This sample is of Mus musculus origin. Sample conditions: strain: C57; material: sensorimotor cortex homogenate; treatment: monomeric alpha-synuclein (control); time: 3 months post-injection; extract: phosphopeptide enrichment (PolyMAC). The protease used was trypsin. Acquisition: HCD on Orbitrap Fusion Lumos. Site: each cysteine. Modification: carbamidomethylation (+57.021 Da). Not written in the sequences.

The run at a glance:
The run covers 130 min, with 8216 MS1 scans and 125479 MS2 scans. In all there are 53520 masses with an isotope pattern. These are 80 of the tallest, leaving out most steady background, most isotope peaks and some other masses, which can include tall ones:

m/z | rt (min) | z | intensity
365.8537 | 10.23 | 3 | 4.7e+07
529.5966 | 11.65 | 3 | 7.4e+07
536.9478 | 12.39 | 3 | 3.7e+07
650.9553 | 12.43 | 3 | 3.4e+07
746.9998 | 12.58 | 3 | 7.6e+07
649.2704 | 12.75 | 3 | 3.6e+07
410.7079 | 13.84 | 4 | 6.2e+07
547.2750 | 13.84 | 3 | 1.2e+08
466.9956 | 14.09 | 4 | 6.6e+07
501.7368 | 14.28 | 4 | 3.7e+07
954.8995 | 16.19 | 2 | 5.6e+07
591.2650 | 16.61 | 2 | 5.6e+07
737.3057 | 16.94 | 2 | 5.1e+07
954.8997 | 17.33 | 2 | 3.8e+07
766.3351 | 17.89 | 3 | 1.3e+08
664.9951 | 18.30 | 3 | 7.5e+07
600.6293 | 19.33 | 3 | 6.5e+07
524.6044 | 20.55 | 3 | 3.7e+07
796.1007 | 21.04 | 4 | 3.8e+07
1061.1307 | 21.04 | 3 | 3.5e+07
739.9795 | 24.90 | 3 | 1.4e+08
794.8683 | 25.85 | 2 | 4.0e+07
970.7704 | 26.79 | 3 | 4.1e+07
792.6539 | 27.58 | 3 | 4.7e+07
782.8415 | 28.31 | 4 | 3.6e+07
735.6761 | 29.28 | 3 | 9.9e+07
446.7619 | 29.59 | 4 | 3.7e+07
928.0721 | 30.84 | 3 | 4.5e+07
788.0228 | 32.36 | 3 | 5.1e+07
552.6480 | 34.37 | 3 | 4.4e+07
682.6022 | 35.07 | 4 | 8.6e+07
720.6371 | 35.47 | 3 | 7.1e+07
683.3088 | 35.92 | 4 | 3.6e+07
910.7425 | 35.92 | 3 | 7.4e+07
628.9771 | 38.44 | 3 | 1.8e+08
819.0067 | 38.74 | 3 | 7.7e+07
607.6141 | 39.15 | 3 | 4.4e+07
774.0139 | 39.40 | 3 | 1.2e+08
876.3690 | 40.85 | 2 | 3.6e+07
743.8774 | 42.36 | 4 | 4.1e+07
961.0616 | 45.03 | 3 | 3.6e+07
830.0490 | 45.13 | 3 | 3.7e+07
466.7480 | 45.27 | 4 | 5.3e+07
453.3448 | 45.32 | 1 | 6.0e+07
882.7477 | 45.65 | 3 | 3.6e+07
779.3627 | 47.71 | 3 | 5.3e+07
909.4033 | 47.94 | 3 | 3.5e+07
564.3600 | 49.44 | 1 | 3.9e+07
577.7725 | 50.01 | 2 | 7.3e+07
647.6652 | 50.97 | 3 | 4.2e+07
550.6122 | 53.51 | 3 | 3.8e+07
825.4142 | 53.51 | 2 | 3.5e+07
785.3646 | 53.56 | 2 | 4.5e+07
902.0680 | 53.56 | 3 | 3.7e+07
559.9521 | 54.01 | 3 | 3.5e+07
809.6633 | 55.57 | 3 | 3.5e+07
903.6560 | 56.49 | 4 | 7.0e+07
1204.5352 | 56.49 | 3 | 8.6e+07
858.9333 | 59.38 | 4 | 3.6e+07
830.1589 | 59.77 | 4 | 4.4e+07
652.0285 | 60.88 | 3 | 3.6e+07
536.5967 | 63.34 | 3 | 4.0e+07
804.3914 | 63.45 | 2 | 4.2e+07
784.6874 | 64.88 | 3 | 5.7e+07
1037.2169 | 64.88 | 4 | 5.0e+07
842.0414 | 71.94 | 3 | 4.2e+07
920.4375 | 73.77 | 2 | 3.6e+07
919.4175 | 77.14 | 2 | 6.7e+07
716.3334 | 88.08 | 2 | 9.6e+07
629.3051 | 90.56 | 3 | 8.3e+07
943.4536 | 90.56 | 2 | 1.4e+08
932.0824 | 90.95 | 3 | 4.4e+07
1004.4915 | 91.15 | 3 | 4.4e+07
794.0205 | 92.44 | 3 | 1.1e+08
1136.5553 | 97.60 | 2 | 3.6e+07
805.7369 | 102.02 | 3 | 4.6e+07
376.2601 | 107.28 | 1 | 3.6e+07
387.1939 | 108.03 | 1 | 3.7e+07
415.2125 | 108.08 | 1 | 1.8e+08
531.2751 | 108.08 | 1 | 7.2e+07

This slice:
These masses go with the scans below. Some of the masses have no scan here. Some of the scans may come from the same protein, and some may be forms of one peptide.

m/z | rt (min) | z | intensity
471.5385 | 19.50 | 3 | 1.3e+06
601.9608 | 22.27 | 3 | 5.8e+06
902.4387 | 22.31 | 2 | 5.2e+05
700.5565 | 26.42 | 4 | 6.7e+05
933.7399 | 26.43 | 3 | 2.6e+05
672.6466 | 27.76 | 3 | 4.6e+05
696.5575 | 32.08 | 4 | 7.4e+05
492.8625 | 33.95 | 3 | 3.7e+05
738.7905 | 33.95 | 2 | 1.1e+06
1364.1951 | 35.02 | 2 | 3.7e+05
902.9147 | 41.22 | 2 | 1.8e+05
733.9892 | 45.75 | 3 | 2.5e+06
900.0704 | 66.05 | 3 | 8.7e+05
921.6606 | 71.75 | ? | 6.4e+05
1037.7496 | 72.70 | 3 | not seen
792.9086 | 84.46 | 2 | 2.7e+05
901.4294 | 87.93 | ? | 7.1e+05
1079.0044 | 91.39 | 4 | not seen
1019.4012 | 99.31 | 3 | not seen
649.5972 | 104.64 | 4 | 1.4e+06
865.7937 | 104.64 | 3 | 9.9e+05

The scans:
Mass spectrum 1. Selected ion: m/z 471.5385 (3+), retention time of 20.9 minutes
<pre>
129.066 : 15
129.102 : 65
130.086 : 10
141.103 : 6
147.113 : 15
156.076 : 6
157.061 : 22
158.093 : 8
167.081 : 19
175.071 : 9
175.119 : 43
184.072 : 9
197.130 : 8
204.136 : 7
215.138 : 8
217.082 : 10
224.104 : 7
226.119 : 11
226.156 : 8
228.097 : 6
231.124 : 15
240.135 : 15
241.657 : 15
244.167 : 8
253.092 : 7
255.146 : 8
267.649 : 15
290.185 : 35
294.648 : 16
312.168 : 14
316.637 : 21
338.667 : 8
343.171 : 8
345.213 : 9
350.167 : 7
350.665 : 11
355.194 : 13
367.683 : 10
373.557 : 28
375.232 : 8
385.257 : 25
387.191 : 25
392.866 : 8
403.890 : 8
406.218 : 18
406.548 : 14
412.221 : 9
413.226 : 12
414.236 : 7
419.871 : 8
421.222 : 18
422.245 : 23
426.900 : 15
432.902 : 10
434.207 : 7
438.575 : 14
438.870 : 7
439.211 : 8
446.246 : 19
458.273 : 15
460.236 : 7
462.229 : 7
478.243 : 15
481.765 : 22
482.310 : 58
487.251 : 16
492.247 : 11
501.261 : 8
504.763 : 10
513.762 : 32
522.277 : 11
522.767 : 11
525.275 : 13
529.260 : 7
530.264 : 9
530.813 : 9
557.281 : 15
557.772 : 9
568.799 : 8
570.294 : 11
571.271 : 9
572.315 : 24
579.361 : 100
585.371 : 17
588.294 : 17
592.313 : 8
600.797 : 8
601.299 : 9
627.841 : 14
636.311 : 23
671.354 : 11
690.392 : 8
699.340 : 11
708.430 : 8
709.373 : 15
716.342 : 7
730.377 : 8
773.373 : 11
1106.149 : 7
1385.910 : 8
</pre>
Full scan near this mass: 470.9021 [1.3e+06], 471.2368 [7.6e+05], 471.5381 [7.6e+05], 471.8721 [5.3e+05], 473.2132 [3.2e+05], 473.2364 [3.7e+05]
Interpretation: GGSSAS[+79.9663]LHNSLM[+15.9949]R
How sure: weak
Other contenders: GGSS[+79.9663]ASLHNSLM[+15.9949]R (very weak); GGS[+79.9663]SASLHNSLM[+15.9949]R (very weak)
Source protein: Sodium/potassium/calcium exchanger 2 (Slc24a2, Q8BUN9)
What each peak is (best match):
158.093  y1-NH3
175.119  y1
184.072  b3-H2O
387.191  y6++
458.273  y4-CH4SO
478.243  y8-H3PO4++
513.762  y9-H3PO4++
522.277  y4
557.281  y10-H3PO4++
572.315  y5-CH4SO
600.797  y11-H3PO4++
601.299  y11-H3PO4++ iso1
636.311  y5
709.373  y6-CH4SO
773.373  y6

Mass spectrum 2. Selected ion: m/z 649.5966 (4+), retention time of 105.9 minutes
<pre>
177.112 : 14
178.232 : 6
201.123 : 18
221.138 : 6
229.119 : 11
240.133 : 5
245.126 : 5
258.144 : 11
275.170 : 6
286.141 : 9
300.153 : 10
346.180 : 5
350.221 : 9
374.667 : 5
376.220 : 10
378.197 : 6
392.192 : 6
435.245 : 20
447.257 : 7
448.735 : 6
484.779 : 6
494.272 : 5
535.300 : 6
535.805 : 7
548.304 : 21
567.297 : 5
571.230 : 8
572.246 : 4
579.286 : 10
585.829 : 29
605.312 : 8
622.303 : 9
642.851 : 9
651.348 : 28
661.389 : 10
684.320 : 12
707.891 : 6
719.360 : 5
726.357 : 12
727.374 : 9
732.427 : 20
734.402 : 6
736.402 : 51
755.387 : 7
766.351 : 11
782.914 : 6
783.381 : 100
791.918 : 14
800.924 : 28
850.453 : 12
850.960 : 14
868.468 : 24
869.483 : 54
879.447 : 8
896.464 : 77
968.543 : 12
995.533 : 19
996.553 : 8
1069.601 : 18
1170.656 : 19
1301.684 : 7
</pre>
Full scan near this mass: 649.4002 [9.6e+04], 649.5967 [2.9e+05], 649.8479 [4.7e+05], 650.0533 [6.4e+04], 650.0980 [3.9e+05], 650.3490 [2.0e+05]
Interpretation: VIHDNFGIVEGLMTTVHAITATQK
How sure: very strong
Source protein: Glyceraldehyde-3-phosphate dehydrogenase (Gapdh, P16858)
What each peak is:
201.123  internal TV
229.119  internal VE
258.144  y2-NH3
275.170  y2
286.141  internal VEG
300.153  internal EGL
346.180  internal LMT
350.221  b3
376.220  y3
392.192  b7++
435.245  y8++
447.257  y4
448.735  b8++
484.779  y9++
535.300  y10++
535.805  y10++ iso1
548.304  y5
579.286  b5
585.829  y11++
651.348  y12++
661.389  y6
707.891  y13++
726.357  b6
732.427  y7
736.402  y14++
755.387  a7
766.351  b7-NH3
783.381  b7
791.918  y15-H2O++
800.924  y15++
850.453  y16++
850.960  y16++ iso1
868.468  a8
869.483  y8
879.447  b8-NH3
896.464  b8
968.543  y9
995.533  b9
1069.601  y10
1170.656  y11
1301.684  y12

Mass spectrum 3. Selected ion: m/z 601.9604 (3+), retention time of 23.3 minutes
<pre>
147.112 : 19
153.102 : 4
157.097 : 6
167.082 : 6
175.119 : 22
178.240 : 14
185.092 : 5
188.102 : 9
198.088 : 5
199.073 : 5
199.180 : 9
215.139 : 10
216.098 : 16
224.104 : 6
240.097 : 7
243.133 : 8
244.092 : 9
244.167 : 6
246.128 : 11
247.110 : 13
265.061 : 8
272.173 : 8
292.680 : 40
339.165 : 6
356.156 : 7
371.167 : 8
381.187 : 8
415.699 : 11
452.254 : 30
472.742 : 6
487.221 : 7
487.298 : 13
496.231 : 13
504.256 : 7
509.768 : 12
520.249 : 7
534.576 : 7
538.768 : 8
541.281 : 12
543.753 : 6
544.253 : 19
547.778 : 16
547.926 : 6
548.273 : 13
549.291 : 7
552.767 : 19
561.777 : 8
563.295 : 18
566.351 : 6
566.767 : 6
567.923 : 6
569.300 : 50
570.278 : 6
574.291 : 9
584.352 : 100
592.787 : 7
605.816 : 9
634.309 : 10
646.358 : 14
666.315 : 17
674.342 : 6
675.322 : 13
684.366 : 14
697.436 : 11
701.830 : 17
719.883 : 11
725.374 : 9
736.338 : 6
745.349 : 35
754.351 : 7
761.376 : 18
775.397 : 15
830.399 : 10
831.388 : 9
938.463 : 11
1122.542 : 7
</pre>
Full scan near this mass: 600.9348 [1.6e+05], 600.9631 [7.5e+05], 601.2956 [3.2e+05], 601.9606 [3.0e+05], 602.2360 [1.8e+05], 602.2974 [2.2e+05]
Interpretation: S[+79.9663]PTAGDKDGPTLPSKPR
How sure: strong
Other contenders: SPT[+79.9663]AGDKDGPTLPSKPR (very weak)
Source protein: Sodium/potassium/calcium exchanger 2 (Slc24a2, Q8BUN9)
What each peak is (best match):
167.082  b2-H3PO4
175.119  y1
244.092  internal AGD
265.061  b2
272.173  y2
292.680  y5++
339.165  b4-H3PO4
487.298  y4
561.777  b12-H3PO4++
569.300  p-H3PO4+++
584.352  y5
684.366  y13++
697.436  y6
719.883  y14++
1122.542  b12-H3PO4

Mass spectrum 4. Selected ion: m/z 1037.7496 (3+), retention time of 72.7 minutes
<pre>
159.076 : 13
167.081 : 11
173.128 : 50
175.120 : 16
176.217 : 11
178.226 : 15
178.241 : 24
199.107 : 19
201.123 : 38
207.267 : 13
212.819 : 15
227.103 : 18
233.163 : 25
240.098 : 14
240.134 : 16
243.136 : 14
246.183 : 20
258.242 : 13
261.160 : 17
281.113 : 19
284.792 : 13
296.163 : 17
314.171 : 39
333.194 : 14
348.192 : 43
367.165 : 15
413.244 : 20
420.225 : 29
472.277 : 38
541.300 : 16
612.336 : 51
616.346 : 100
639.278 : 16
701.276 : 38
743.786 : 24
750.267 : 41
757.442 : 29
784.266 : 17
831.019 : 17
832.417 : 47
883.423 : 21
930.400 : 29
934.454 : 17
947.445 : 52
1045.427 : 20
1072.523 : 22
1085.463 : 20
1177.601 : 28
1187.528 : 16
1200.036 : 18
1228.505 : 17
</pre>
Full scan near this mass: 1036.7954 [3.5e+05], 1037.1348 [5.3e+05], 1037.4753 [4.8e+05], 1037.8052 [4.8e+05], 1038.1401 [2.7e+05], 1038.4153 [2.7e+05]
Interpretation: SLFLEQS[+79.9663]SAGQYTNSDEEDGYAS[+79.9663]PEVK
How sure: very weak
Other contenders: SLFLEQSSAGQYTNS[+79.9663]DEEDGYAS[+79.9663]PEVK (very weak); SLFLEQSS[+79.9663]AGQYTNSDEEDGYAS[+79.9663]PEVK (very weak); SLFLEQSSAGQYT[+79.9663]NSDEEDGYAS[+79.9663]PEVK (very weak)
Source protein: RIMS-binding protein 2 (Rimbp2, A0A571BDA2)
What each peak is (best match):
173.128  a2
201.123  b2
246.183  y2
348.192  b3
472.277  y4
541.300  y5-H3PO4
612.336  y6-H3PO4
639.278  y5
832.417  y8-H3PO4
930.400  y8
947.445  y9-H3PO4
1045.427  y9

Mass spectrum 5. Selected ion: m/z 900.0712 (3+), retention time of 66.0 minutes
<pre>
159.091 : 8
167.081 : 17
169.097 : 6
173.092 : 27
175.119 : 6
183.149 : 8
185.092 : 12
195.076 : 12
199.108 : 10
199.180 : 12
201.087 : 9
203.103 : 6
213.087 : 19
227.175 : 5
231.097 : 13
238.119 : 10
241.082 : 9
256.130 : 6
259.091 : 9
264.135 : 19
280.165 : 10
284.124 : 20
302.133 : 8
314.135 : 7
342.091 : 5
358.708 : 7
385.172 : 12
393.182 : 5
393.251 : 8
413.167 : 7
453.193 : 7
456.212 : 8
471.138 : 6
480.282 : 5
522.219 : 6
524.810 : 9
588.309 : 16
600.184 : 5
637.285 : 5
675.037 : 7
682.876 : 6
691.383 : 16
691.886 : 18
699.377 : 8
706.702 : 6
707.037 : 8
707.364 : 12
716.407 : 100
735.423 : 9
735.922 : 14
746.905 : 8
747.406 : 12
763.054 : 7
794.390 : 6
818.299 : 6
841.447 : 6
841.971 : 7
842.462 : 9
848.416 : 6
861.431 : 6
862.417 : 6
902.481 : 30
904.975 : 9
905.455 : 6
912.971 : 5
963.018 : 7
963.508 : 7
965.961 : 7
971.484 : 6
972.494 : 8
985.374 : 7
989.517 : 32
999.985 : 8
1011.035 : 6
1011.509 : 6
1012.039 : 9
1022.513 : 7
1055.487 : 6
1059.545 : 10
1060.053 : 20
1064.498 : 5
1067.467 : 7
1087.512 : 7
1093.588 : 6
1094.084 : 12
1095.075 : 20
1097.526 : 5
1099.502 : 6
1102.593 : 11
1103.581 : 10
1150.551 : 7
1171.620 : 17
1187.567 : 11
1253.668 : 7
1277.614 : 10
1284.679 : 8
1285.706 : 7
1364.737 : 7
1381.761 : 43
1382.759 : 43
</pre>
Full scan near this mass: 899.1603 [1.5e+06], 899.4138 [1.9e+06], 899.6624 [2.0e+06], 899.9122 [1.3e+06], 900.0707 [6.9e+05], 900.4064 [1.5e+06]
Interpretation: ATETAEEEDDQPLS[+79.9663]LSWPTNTRK
How sure: strong
Source protein: Sodium/potassium/calcium exchanger 2 (Slc24a2, Q8BUN9)
What each peak is:
159.091  W immonium
173.092  b2
284.124  b3-H2O
302.133  b3
358.708  y6++
385.172  b4-H2O
456.212  b5-H2O
691.383  y12-H3PO4++
691.886  y12-H3PO4++ iso1
699.377  y6-NH3
716.407  y6
902.481  y7
972.494  y8-NH3
989.517  y8
1099.502  y19-H3PO4++
1102.593  y9
1171.620  y10-H3PO4
1381.761  y12-H3PO4
1382.759  y12-H3PO4 iso1

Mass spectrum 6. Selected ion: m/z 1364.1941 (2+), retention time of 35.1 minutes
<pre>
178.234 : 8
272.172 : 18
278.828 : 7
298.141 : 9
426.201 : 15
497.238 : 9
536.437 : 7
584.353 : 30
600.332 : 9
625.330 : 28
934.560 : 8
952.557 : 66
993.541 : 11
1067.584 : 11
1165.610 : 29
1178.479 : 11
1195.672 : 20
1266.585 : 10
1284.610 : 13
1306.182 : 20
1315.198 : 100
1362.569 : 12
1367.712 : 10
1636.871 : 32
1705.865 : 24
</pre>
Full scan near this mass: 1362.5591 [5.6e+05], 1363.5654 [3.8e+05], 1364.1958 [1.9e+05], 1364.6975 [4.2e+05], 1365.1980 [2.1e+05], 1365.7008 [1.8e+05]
Interpretation: VTVPEAQAKS[+79.9663]PTAGDKDGPTLPSKPR
How sure: strong
Source protein: Sodium/potassium/calcium exchanger 2 (Slc24a2, Q8BUN9)
What each peak is:
272.172  y2
298.141  internal PEA
426.201  internal PEAQ
497.238  internal PEAQA
584.353  y5
625.330  internal PEAQAK
934.560  y9-H2O
952.557  y9
993.541  b10-H3PO4
1067.584  y10
1165.610  y23-H3PO4++
1195.672  y11
1315.198  p-H3PO4++
1367.712  y13
1636.871  y16
1705.865  y17-H3PO4

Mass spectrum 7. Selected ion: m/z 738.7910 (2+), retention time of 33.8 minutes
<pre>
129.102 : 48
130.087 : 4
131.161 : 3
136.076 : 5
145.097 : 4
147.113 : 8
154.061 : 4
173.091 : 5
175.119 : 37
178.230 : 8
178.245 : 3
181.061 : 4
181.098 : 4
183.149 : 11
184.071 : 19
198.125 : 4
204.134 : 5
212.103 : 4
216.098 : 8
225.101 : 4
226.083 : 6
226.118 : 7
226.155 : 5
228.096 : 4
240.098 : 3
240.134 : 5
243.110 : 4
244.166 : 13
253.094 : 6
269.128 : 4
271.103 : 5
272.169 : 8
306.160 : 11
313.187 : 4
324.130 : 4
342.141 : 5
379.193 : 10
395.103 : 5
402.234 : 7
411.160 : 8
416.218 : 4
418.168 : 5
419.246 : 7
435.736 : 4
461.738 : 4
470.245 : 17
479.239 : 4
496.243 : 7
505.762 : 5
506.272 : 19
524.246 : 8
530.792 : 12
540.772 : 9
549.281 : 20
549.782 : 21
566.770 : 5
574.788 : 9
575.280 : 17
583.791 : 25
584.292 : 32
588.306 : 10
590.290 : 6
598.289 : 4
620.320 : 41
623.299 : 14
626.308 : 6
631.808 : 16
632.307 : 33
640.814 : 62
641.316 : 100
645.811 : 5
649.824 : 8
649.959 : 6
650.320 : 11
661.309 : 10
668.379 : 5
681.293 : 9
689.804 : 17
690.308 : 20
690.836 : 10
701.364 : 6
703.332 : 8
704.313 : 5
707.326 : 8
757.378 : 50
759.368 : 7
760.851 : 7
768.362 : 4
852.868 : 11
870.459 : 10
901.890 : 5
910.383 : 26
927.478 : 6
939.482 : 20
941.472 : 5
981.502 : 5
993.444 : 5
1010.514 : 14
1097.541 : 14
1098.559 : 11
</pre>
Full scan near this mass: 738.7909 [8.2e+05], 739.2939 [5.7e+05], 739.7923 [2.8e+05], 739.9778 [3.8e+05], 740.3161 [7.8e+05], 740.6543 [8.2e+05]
Interpretation: GGS[+79.9663]SAS[+79.9663]LHNSLMR
How sure: very strong
Source protein: Sodium/potassium/calcium exchanger 2 (Slc24a2, Q8BUN9)
What each peak is:
175.119  y1
184.071  b3-H3PO4
271.103  b4-H3PO4
306.160  y2
342.141  b5-H3PO4
379.193  y6++
419.246  y3
435.736  y7++
470.245  y8-H3PO4++
505.762  y9-H3PO4++
506.272  y4
549.281  y10-H3PO4++
549.782  y10-H3PO4++ iso1
620.320  y5
689.804  p-H3PO4++
690.308  p-H3PO4++ iso1
757.378  y6
870.459  y7
939.482  y8-H3PO4
1010.514  y9-H3PO4
1097.541  y10-H3PO4

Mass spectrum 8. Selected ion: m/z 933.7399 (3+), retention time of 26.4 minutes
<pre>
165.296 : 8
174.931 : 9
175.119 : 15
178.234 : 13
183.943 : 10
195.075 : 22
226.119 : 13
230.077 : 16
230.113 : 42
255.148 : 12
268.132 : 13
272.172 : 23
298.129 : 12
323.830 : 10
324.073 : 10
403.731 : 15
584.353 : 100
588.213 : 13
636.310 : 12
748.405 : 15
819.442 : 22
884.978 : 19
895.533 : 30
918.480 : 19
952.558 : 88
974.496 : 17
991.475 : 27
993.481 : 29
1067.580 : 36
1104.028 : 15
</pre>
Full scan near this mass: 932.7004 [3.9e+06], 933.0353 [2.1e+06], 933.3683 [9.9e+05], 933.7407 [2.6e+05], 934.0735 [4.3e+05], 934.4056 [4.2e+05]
Compared with scan 3, this peptide measures about 995.34 Da heavier. The peaks in common include that scan's y1, y2 and y5.
Interpretation: TQNSCM[+15.9949]EES[+79.9663]PTAGDKDGPTLPSKPR
How sure: weak
Other contenders: TQNS[+79.9663]CM[+15.9949]EESPTAGDKDGPTLPSKPR (very weak); TQNSCM[+15.9949]EESPT[+79.9663]AGDKDGPTLPSKPR (very weak)
Source protein: a variant or close relative of Sodium/potassium/calcium exchanger 2 (Slc24a2, Q8BUN9)
What each peak is (best match):
175.119  y1
230.113  b2
255.148  y2-NH3
272.172  y2
584.353  y5
895.533  y8
952.558  y9
1067.580  y10

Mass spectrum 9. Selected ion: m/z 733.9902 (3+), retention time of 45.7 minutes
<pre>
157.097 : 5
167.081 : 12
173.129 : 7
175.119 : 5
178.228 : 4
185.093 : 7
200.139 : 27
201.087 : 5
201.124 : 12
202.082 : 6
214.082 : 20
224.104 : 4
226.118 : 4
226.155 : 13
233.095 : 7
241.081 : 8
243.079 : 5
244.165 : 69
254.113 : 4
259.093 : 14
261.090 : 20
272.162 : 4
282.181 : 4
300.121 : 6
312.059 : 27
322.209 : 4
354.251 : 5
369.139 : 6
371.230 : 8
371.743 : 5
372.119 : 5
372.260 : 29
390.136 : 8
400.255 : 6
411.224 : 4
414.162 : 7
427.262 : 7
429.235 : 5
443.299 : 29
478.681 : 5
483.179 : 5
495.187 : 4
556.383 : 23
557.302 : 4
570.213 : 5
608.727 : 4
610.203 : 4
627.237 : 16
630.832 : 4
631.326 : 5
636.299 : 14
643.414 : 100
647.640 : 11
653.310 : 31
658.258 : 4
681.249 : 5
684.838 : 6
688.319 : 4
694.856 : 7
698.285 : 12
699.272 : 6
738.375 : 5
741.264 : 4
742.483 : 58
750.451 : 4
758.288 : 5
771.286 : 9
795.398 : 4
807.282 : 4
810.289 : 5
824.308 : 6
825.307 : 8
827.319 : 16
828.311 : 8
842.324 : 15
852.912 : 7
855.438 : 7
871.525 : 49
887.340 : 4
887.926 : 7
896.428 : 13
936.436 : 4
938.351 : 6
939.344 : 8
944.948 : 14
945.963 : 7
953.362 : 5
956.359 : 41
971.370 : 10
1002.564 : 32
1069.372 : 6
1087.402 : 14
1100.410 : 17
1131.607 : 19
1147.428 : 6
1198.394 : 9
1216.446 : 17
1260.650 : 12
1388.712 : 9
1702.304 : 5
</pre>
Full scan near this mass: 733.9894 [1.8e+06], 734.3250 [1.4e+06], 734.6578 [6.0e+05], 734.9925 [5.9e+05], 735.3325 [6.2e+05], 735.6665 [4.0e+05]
Interpretation: SGS[+79.9663]PSDNSGAEEMEVSLAKPK
How sure: moderate
Other contenders: S[+79.9663]GSPSDNSGAEEMEVSLAKPK (very weak)
Source protein: RAC-alpha serine/threonine-protein kinase (Akt1, P31750)
What each peak is (best match):
157.097  internal PS-CO
167.081  internal PS-H2O
173.129  internal SL-CO
185.093  internal PS
200.139  internal AK
201.087  internal AE
201.124  internal SL
202.082  internal NS
214.082  b3-H3PO4
226.155  y2-H2O
233.095  internal EM-CO
241.081  internal EE-H2O
243.079  internal EM-H2O
244.165  y2
259.093  internal EE
261.090  internal EM
272.162  internal SLA
300.121  internal PSD
312.059  b3
322.209  y6++
354.251  y3-H2O
371.230  internal VSLA
371.743  y7++
372.260  y3
390.136  internal EEM
400.255  internal SLAK
414.162  internal PSDN
427.262  y8-H2O++
429.235  internal EVSL
443.299  y4
556.383  y5
557.302  y10-H2O++
627.237  b7-H3PO4
630.832  y11++
643.414  y6
694.856  y13++
738.375  y14++
742.483  y7
771.286  b9-H3PO4
795.398  y15++
842.324  b10-H3PO4
852.912  y16++
871.525  y8
896.428  y17++
936.436  y18-NH3++
944.948  y18++
971.370  b11-H3PO4
1002.564  y9
1100.410  b12-H3PO4
1131.607  y10
1198.394  b12
1260.650  y11
1388.712  y13

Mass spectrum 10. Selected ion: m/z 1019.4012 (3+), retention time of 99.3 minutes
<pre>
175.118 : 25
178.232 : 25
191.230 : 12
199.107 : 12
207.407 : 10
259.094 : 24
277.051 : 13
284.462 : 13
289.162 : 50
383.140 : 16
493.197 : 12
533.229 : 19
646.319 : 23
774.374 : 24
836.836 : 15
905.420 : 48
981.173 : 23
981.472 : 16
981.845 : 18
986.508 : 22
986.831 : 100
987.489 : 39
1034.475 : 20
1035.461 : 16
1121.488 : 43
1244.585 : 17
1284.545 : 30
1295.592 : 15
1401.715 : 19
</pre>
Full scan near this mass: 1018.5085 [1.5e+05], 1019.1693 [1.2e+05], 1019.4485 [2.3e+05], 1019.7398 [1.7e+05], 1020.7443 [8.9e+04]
Interpretation: GSDLS[+79.9663]DIMEEDEEELYSEMQLEDGGR
How sure: weak
Other contenders: GS[+79.9663]DLSDIMEEDEEELYSEMQLEDGGR (weak)
Source protein: RIMS-binding protein 2 (Rimbp2, A0A571BDA2)
What each peak is (best match):
175.118  y1
289.162  y3
533.229  y5
646.319  y6
774.374  y7
905.420  y8
1034.475  y9
1121.488  y10
1284.545  y11

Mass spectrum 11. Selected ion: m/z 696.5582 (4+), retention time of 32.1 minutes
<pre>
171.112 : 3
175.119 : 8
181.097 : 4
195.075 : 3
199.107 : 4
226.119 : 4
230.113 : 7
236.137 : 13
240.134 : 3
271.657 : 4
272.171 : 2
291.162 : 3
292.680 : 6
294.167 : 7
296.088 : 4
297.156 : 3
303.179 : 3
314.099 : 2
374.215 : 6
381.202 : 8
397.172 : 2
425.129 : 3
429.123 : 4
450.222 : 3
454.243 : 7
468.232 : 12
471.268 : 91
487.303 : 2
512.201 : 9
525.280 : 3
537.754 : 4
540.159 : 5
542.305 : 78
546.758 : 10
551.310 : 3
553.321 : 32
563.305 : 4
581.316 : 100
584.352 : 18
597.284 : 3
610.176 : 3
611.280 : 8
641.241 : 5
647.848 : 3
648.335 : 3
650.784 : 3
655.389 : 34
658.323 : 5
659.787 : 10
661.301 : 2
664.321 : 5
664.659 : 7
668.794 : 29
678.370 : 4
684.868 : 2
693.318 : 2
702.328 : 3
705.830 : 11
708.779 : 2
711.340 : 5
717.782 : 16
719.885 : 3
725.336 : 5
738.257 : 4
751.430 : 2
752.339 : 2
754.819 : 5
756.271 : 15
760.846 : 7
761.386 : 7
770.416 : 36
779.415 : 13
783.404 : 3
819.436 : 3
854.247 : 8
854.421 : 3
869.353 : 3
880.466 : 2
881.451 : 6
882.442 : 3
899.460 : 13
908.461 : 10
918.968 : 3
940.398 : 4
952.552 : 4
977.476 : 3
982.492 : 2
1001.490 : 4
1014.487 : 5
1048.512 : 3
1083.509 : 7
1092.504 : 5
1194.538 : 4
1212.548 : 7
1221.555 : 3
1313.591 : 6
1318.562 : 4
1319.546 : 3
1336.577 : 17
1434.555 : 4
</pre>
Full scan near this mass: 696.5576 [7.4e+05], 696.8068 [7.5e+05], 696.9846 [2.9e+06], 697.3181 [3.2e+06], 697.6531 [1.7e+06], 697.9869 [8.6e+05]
Compared with scan 3, the neutral mass is about 979.34 Da heavier. The peaks in common include that scan's y1, y2, y4, y5, y5++ and y14++.
Interpretation: TQNSCMEES[+79.9663]PTAGDKDGPTLPSKPR
How sure: moderate
Other contenders: TQNS[+79.9663]CMEESPTAGDKDGPTLPSKPR (very weak)
Source protein: a variant or close relative of Sodium/potassium/calcium exchanger 2 (Slc24a2, Q8BUN9)
What each peak is (best match):
175.119  y1
230.113  b2
272.171  y2
292.680  y5++
487.303  y4
584.352  y5
719.885  y14++
770.416  y15++
952.552  y9
982.492  y19-H3PO4++

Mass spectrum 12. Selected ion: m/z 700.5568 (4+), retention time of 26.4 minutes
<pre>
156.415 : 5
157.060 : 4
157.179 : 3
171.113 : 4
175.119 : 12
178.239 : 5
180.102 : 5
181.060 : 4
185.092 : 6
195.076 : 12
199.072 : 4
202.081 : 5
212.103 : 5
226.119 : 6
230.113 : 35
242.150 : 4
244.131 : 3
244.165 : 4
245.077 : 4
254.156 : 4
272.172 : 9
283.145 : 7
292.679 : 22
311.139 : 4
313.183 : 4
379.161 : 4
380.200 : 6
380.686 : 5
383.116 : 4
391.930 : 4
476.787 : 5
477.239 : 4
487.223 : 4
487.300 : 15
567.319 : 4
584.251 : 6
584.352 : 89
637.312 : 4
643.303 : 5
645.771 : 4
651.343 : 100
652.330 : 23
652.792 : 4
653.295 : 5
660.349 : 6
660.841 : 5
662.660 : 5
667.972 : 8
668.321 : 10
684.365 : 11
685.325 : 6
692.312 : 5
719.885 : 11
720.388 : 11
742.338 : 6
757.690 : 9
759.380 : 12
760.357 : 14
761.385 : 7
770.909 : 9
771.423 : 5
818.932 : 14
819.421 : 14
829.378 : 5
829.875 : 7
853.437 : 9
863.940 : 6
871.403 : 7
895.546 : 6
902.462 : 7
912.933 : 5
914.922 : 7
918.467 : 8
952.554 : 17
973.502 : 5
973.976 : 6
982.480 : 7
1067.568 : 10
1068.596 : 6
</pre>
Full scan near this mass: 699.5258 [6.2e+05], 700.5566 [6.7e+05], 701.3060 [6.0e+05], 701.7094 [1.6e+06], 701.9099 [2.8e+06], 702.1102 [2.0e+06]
Against scan 3, this peptide measures about 995.34 Da heavier. Recurring here: that scan's y1, y2, y4, y5, y5++, y13++ and y14++.
Interpretation: TQNSCM[+15.9949]EES[+79.9663]PTAGDKDGPTLPSKPR
How sure: strong
Source protein: a variant or close relative of Sodium/potassium/calcium exchanger 2 (Slc24a2, Q8BUN9)
What each peak is:
175.119  y1
212.103  b2-H2O
230.113  b2
272.172  y2
292.679  y5++
476.787  y9++
487.300  y4
567.319  y5-NH3
584.352  y5
684.365  y13++
719.885  y14++
720.388  y14++ iso1
818.932  y16++
853.437  y17-H3PO4++
895.546  y8
952.554  y9
982.480  y19-H3PO4++
1067.568  y10

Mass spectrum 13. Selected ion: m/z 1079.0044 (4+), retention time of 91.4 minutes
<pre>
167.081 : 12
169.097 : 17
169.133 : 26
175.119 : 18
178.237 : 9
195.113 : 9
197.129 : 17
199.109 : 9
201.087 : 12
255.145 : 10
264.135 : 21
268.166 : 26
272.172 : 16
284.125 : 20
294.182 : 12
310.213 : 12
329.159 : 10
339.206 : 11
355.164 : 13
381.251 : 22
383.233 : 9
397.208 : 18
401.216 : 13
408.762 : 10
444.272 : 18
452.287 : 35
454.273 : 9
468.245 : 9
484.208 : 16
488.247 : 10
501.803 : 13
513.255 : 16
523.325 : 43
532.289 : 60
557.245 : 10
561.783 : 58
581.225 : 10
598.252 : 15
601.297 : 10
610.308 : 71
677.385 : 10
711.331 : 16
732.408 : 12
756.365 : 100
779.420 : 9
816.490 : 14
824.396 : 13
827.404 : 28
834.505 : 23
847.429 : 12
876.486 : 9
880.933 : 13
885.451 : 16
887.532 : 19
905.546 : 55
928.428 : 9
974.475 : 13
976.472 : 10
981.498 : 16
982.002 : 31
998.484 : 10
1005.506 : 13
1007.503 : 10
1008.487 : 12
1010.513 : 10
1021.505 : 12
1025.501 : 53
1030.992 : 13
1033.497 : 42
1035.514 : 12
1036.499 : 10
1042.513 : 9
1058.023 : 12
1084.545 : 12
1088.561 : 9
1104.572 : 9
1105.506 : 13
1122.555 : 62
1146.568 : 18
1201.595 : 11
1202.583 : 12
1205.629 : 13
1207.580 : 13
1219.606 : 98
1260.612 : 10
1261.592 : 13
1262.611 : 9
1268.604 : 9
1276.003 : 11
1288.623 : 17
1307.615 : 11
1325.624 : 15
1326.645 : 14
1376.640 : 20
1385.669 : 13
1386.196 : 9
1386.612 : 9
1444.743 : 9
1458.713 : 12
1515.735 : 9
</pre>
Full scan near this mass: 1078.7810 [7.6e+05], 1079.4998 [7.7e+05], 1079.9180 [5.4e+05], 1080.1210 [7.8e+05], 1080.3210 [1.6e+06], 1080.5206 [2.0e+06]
Interpretation: DSILHLHS[+79.9663]PTQVDSGITDNGGGTLDVNIDDIGEDTVPYPR
How sure: moderate
Other contenders: DS[+79.9663]ILHLHSPTQVDSGITDNGGGTLDVNIDDIGEDTVPYPR (very weak)
Source protein: RIMS-binding protein 2 (Rimbp2, A0A571BDA2), if the peptide is right
What each peak is (best match):
175.119  y1
255.145  y2-NH3
272.172  y2
532.289  y4
732.408  y6
847.429  y7
885.451  b8-H3PO4
976.472  y8
1007.503  y18-H2O++
1033.497  y9
1036.499  y19-NH3++
1146.568  y10
1261.592  y11
1376.640  y12

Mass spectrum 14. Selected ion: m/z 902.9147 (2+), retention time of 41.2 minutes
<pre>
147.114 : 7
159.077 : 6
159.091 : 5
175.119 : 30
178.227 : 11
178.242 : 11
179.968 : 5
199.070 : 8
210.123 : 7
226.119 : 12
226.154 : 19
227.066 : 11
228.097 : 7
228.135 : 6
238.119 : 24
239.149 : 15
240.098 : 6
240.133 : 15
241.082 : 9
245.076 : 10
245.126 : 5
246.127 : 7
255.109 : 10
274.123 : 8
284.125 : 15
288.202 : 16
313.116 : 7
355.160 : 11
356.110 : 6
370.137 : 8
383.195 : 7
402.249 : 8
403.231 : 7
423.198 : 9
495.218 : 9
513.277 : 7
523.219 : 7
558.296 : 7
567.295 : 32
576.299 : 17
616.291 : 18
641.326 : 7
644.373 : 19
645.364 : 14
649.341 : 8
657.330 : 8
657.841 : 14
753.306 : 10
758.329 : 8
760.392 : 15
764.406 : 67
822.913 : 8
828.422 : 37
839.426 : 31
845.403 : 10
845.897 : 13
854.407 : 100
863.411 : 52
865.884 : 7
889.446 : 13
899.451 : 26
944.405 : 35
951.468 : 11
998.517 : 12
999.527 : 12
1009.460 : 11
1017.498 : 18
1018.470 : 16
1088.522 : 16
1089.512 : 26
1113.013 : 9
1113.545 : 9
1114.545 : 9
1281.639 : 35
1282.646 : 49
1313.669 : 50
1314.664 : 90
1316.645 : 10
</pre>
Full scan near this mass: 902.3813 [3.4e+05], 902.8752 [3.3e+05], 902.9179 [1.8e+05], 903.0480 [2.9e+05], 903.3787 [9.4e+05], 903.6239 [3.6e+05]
Interpretation: STS[+79.9663]PAPADVAPAQEDLR
How sure: weak
Other contenders: S[+79.9663]TSPAPADVAPAQEDLR (very weak); ST[+79.9663]SPAPADVAPAQEDLR (very weak)
Source protein: Ras GTPase-activating protein-binding protein 1 (G3bp1, P97855)
What each peak is (best match):
175.119  y1
288.202  y2
355.160  b4-H3PO4
403.231  y3
641.326  y12++
828.422  y7
899.451  y8
998.517  y9
999.527  y9 iso1
1113.545  y10
1114.545  y10 iso1
1281.639  y12
1282.646  y12 iso1

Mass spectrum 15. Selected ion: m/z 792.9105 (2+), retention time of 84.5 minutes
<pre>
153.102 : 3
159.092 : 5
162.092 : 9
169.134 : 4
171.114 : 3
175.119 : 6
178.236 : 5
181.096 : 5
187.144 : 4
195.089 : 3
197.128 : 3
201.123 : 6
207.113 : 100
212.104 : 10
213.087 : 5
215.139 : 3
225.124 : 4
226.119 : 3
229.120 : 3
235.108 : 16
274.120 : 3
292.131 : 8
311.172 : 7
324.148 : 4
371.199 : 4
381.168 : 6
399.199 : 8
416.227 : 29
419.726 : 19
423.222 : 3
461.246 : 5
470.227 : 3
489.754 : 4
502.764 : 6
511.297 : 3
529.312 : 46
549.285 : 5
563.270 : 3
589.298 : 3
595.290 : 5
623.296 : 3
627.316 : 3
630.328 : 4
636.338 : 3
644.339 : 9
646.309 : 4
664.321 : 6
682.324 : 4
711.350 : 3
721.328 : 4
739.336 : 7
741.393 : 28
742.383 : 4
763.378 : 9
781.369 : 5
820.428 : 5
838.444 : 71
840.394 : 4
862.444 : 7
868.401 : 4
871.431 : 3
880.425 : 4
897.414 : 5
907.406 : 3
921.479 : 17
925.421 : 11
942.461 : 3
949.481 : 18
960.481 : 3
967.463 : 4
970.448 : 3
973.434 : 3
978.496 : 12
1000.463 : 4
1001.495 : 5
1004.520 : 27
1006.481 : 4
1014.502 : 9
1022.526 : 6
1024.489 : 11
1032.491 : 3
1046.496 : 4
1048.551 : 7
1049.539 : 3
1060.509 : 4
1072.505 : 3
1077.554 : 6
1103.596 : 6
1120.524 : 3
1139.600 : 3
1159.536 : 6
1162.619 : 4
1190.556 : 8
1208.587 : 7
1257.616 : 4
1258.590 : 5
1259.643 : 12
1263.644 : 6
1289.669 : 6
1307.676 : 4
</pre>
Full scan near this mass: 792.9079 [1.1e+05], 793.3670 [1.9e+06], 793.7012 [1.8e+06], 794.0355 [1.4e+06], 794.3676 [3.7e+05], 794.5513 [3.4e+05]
Interpretation: [+27.9949]-VPTPNVSVVDLTCR
How sure: strong
Source protein: Glyceraldehyde-3-phosphate dehydrogenase (Gapdh, P16858) (or a close relative)
What each peak is:
175.119  y1
197.128  a2
207.113  b2-H2O
225.124  b2
311.172  internal PNV
423.222  b4
549.285  y4
630.328  y11++
636.338  b6
646.309  y5-H2O
664.321  y5
763.378  y6
862.444  y7
949.481  y8
1048.551  y9
1259.643  y11

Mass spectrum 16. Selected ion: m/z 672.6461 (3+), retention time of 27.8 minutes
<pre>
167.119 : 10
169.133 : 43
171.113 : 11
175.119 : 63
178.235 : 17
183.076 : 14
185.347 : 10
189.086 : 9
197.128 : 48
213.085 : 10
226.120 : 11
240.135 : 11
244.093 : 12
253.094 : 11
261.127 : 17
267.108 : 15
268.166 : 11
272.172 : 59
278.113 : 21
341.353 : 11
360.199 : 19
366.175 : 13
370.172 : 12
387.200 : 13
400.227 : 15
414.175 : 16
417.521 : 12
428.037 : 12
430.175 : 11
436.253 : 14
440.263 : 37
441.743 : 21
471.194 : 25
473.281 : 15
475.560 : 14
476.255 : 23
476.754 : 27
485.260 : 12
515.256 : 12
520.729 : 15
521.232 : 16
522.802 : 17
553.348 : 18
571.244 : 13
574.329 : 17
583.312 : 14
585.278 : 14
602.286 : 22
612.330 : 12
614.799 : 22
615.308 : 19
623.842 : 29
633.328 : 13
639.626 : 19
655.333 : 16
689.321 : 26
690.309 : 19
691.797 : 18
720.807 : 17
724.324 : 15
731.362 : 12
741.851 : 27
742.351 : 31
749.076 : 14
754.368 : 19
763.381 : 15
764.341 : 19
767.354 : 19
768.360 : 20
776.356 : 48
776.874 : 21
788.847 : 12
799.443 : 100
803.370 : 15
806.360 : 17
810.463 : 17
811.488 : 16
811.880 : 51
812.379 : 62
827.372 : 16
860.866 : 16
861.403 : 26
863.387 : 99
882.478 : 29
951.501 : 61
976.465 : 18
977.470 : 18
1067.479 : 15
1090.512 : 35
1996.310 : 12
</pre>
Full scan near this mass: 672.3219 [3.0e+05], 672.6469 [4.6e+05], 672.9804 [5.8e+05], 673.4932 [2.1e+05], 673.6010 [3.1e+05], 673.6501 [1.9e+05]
Interpretation: VPVAS[+79.9663]PSAHNISSSSGAPDR
How sure: very strong
Source protein: Serine/threonine-protein kinase MARK2 (Mark2, Q05512)
What each peak is:
169.133  a2
175.119  y1
197.128  b2
226.120  internal GAP
268.166  internal PVA
370.172  y3-NH3
387.200  y3
436.253  b5-H3PO4
515.256  y5
520.729  b10++
521.232  b10++ iso1
602.286  y6
615.308  b13-H3PO4++
689.321  y7
741.851  y15++
742.351  y15++ iso1
776.356  y8
806.360  b17-H2O++
811.880  y17-H3PO4++
812.379  y17-H3PO4++ iso1
860.866  y17++
861.403  y18-H3PO4++
863.387  y9
976.465  y10
977.470  y10 iso1
1090.512  y11

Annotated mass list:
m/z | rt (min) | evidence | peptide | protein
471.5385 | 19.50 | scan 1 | GGSSAS[+79.9663]LHNSLM[+15.9949]R (site uncertain) | Slc24a2
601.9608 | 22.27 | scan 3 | S[+79.9663]PTAGDKDGPTLPSKPR (site uncertain) | Slc24a2
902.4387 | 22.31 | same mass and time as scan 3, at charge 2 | S[+79.9663]PTAGDKDGPTLPSKPR (site uncertain) | Slc24a2
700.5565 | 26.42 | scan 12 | TQNSCM[+15.9949]EES[+79.9663]PTAGDKDGPTLPSKPR | a variant or close relative of Slc24a2
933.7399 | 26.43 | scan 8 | TQNSCM[+15.9949]EES[+79.9663]PTAGDKDGPTLPSKPR (site uncertain) | a variant or close relative of Slc24a2
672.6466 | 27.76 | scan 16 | VPVAS[+79.9663]PSAHNISSSSGAPDR | Mark2
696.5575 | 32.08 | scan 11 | TQNSCMEES[+79.9663]PTAGDKDGPTLPSKPR (site uncertain) | a variant or close relative of Slc24a2
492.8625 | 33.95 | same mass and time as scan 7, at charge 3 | GGS[+79.9663]SAS[+79.9663]LHNSLMR | Slc24a2
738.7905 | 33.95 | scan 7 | GGS[+79.9663]SAS[+79.9663]LHNSLMR | Slc24a2
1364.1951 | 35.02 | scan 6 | VTVPEAQAKS[+79.9663]PTAGDKDGPTLPSKPR | Slc24a2
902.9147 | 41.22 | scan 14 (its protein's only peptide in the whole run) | STS[+79.9663]PAPADVAPAQEDLR (site uncertain) | G3bp1 (rests on one peptide)
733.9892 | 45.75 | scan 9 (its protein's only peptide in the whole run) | SGS[+79.9663]PSDNSGAEEMEVSLAKPK (site uncertain) | Akt1 (rests on one peptide)
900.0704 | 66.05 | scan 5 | ATETAEEEDDQPLS[+79.9663]LSWPTNTRK | Slc24a2
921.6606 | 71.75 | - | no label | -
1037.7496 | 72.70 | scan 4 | SLFLEQS[+79.9663]SAGQYTNSDEEDGYAS[+79.9663]PEVK (site uncertain) | Rimbp2
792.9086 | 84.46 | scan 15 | [+27.9949]-VPTPNVSVVDLTCR | Gapdh (or a close relative)
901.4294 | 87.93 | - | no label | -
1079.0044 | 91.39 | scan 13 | DSILHLHS[+79.9663]PTQVDSGITDNGGGTLDVNIDDIGEDTVPYPR (uncertain) | Rimbp2, if the peptide is right
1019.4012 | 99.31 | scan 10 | GSDLS[+79.9663]DIMEEDEEELYSEMQLEDGGR (site uncertain) | Rimbp2
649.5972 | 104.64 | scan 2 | VIHDNFGIVEGLMTTVHAITATQK | Gapdh
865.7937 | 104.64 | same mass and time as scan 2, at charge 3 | VIHDNFGIVEGLMTTVHAITATQK | Gapdh

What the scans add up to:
- Scans 1, 3, 5, 6, 7, 8, 11 and 12: 5 peptides of Sodium/potassium/calcium exchanger 2 (Slc24a2, Q8BUN9) or of its close relatives.
- Scans 2 and 15: 2 peptides of Glyceraldehyde-3-phosphate dehydrogenase (Gapdh, P16858). These scans cover residues 161-184 and 233-246 of its 333 residues. 1 of the peptides could also come from a close relative.
- Scans 4 and 10: 2 peptides of RIMS-binding protein 2 (Rimbp2, A0A571BDA2). These scans cover residues 688-714 and 748-773 of its 1291 residues. Scan 13 may belong here too.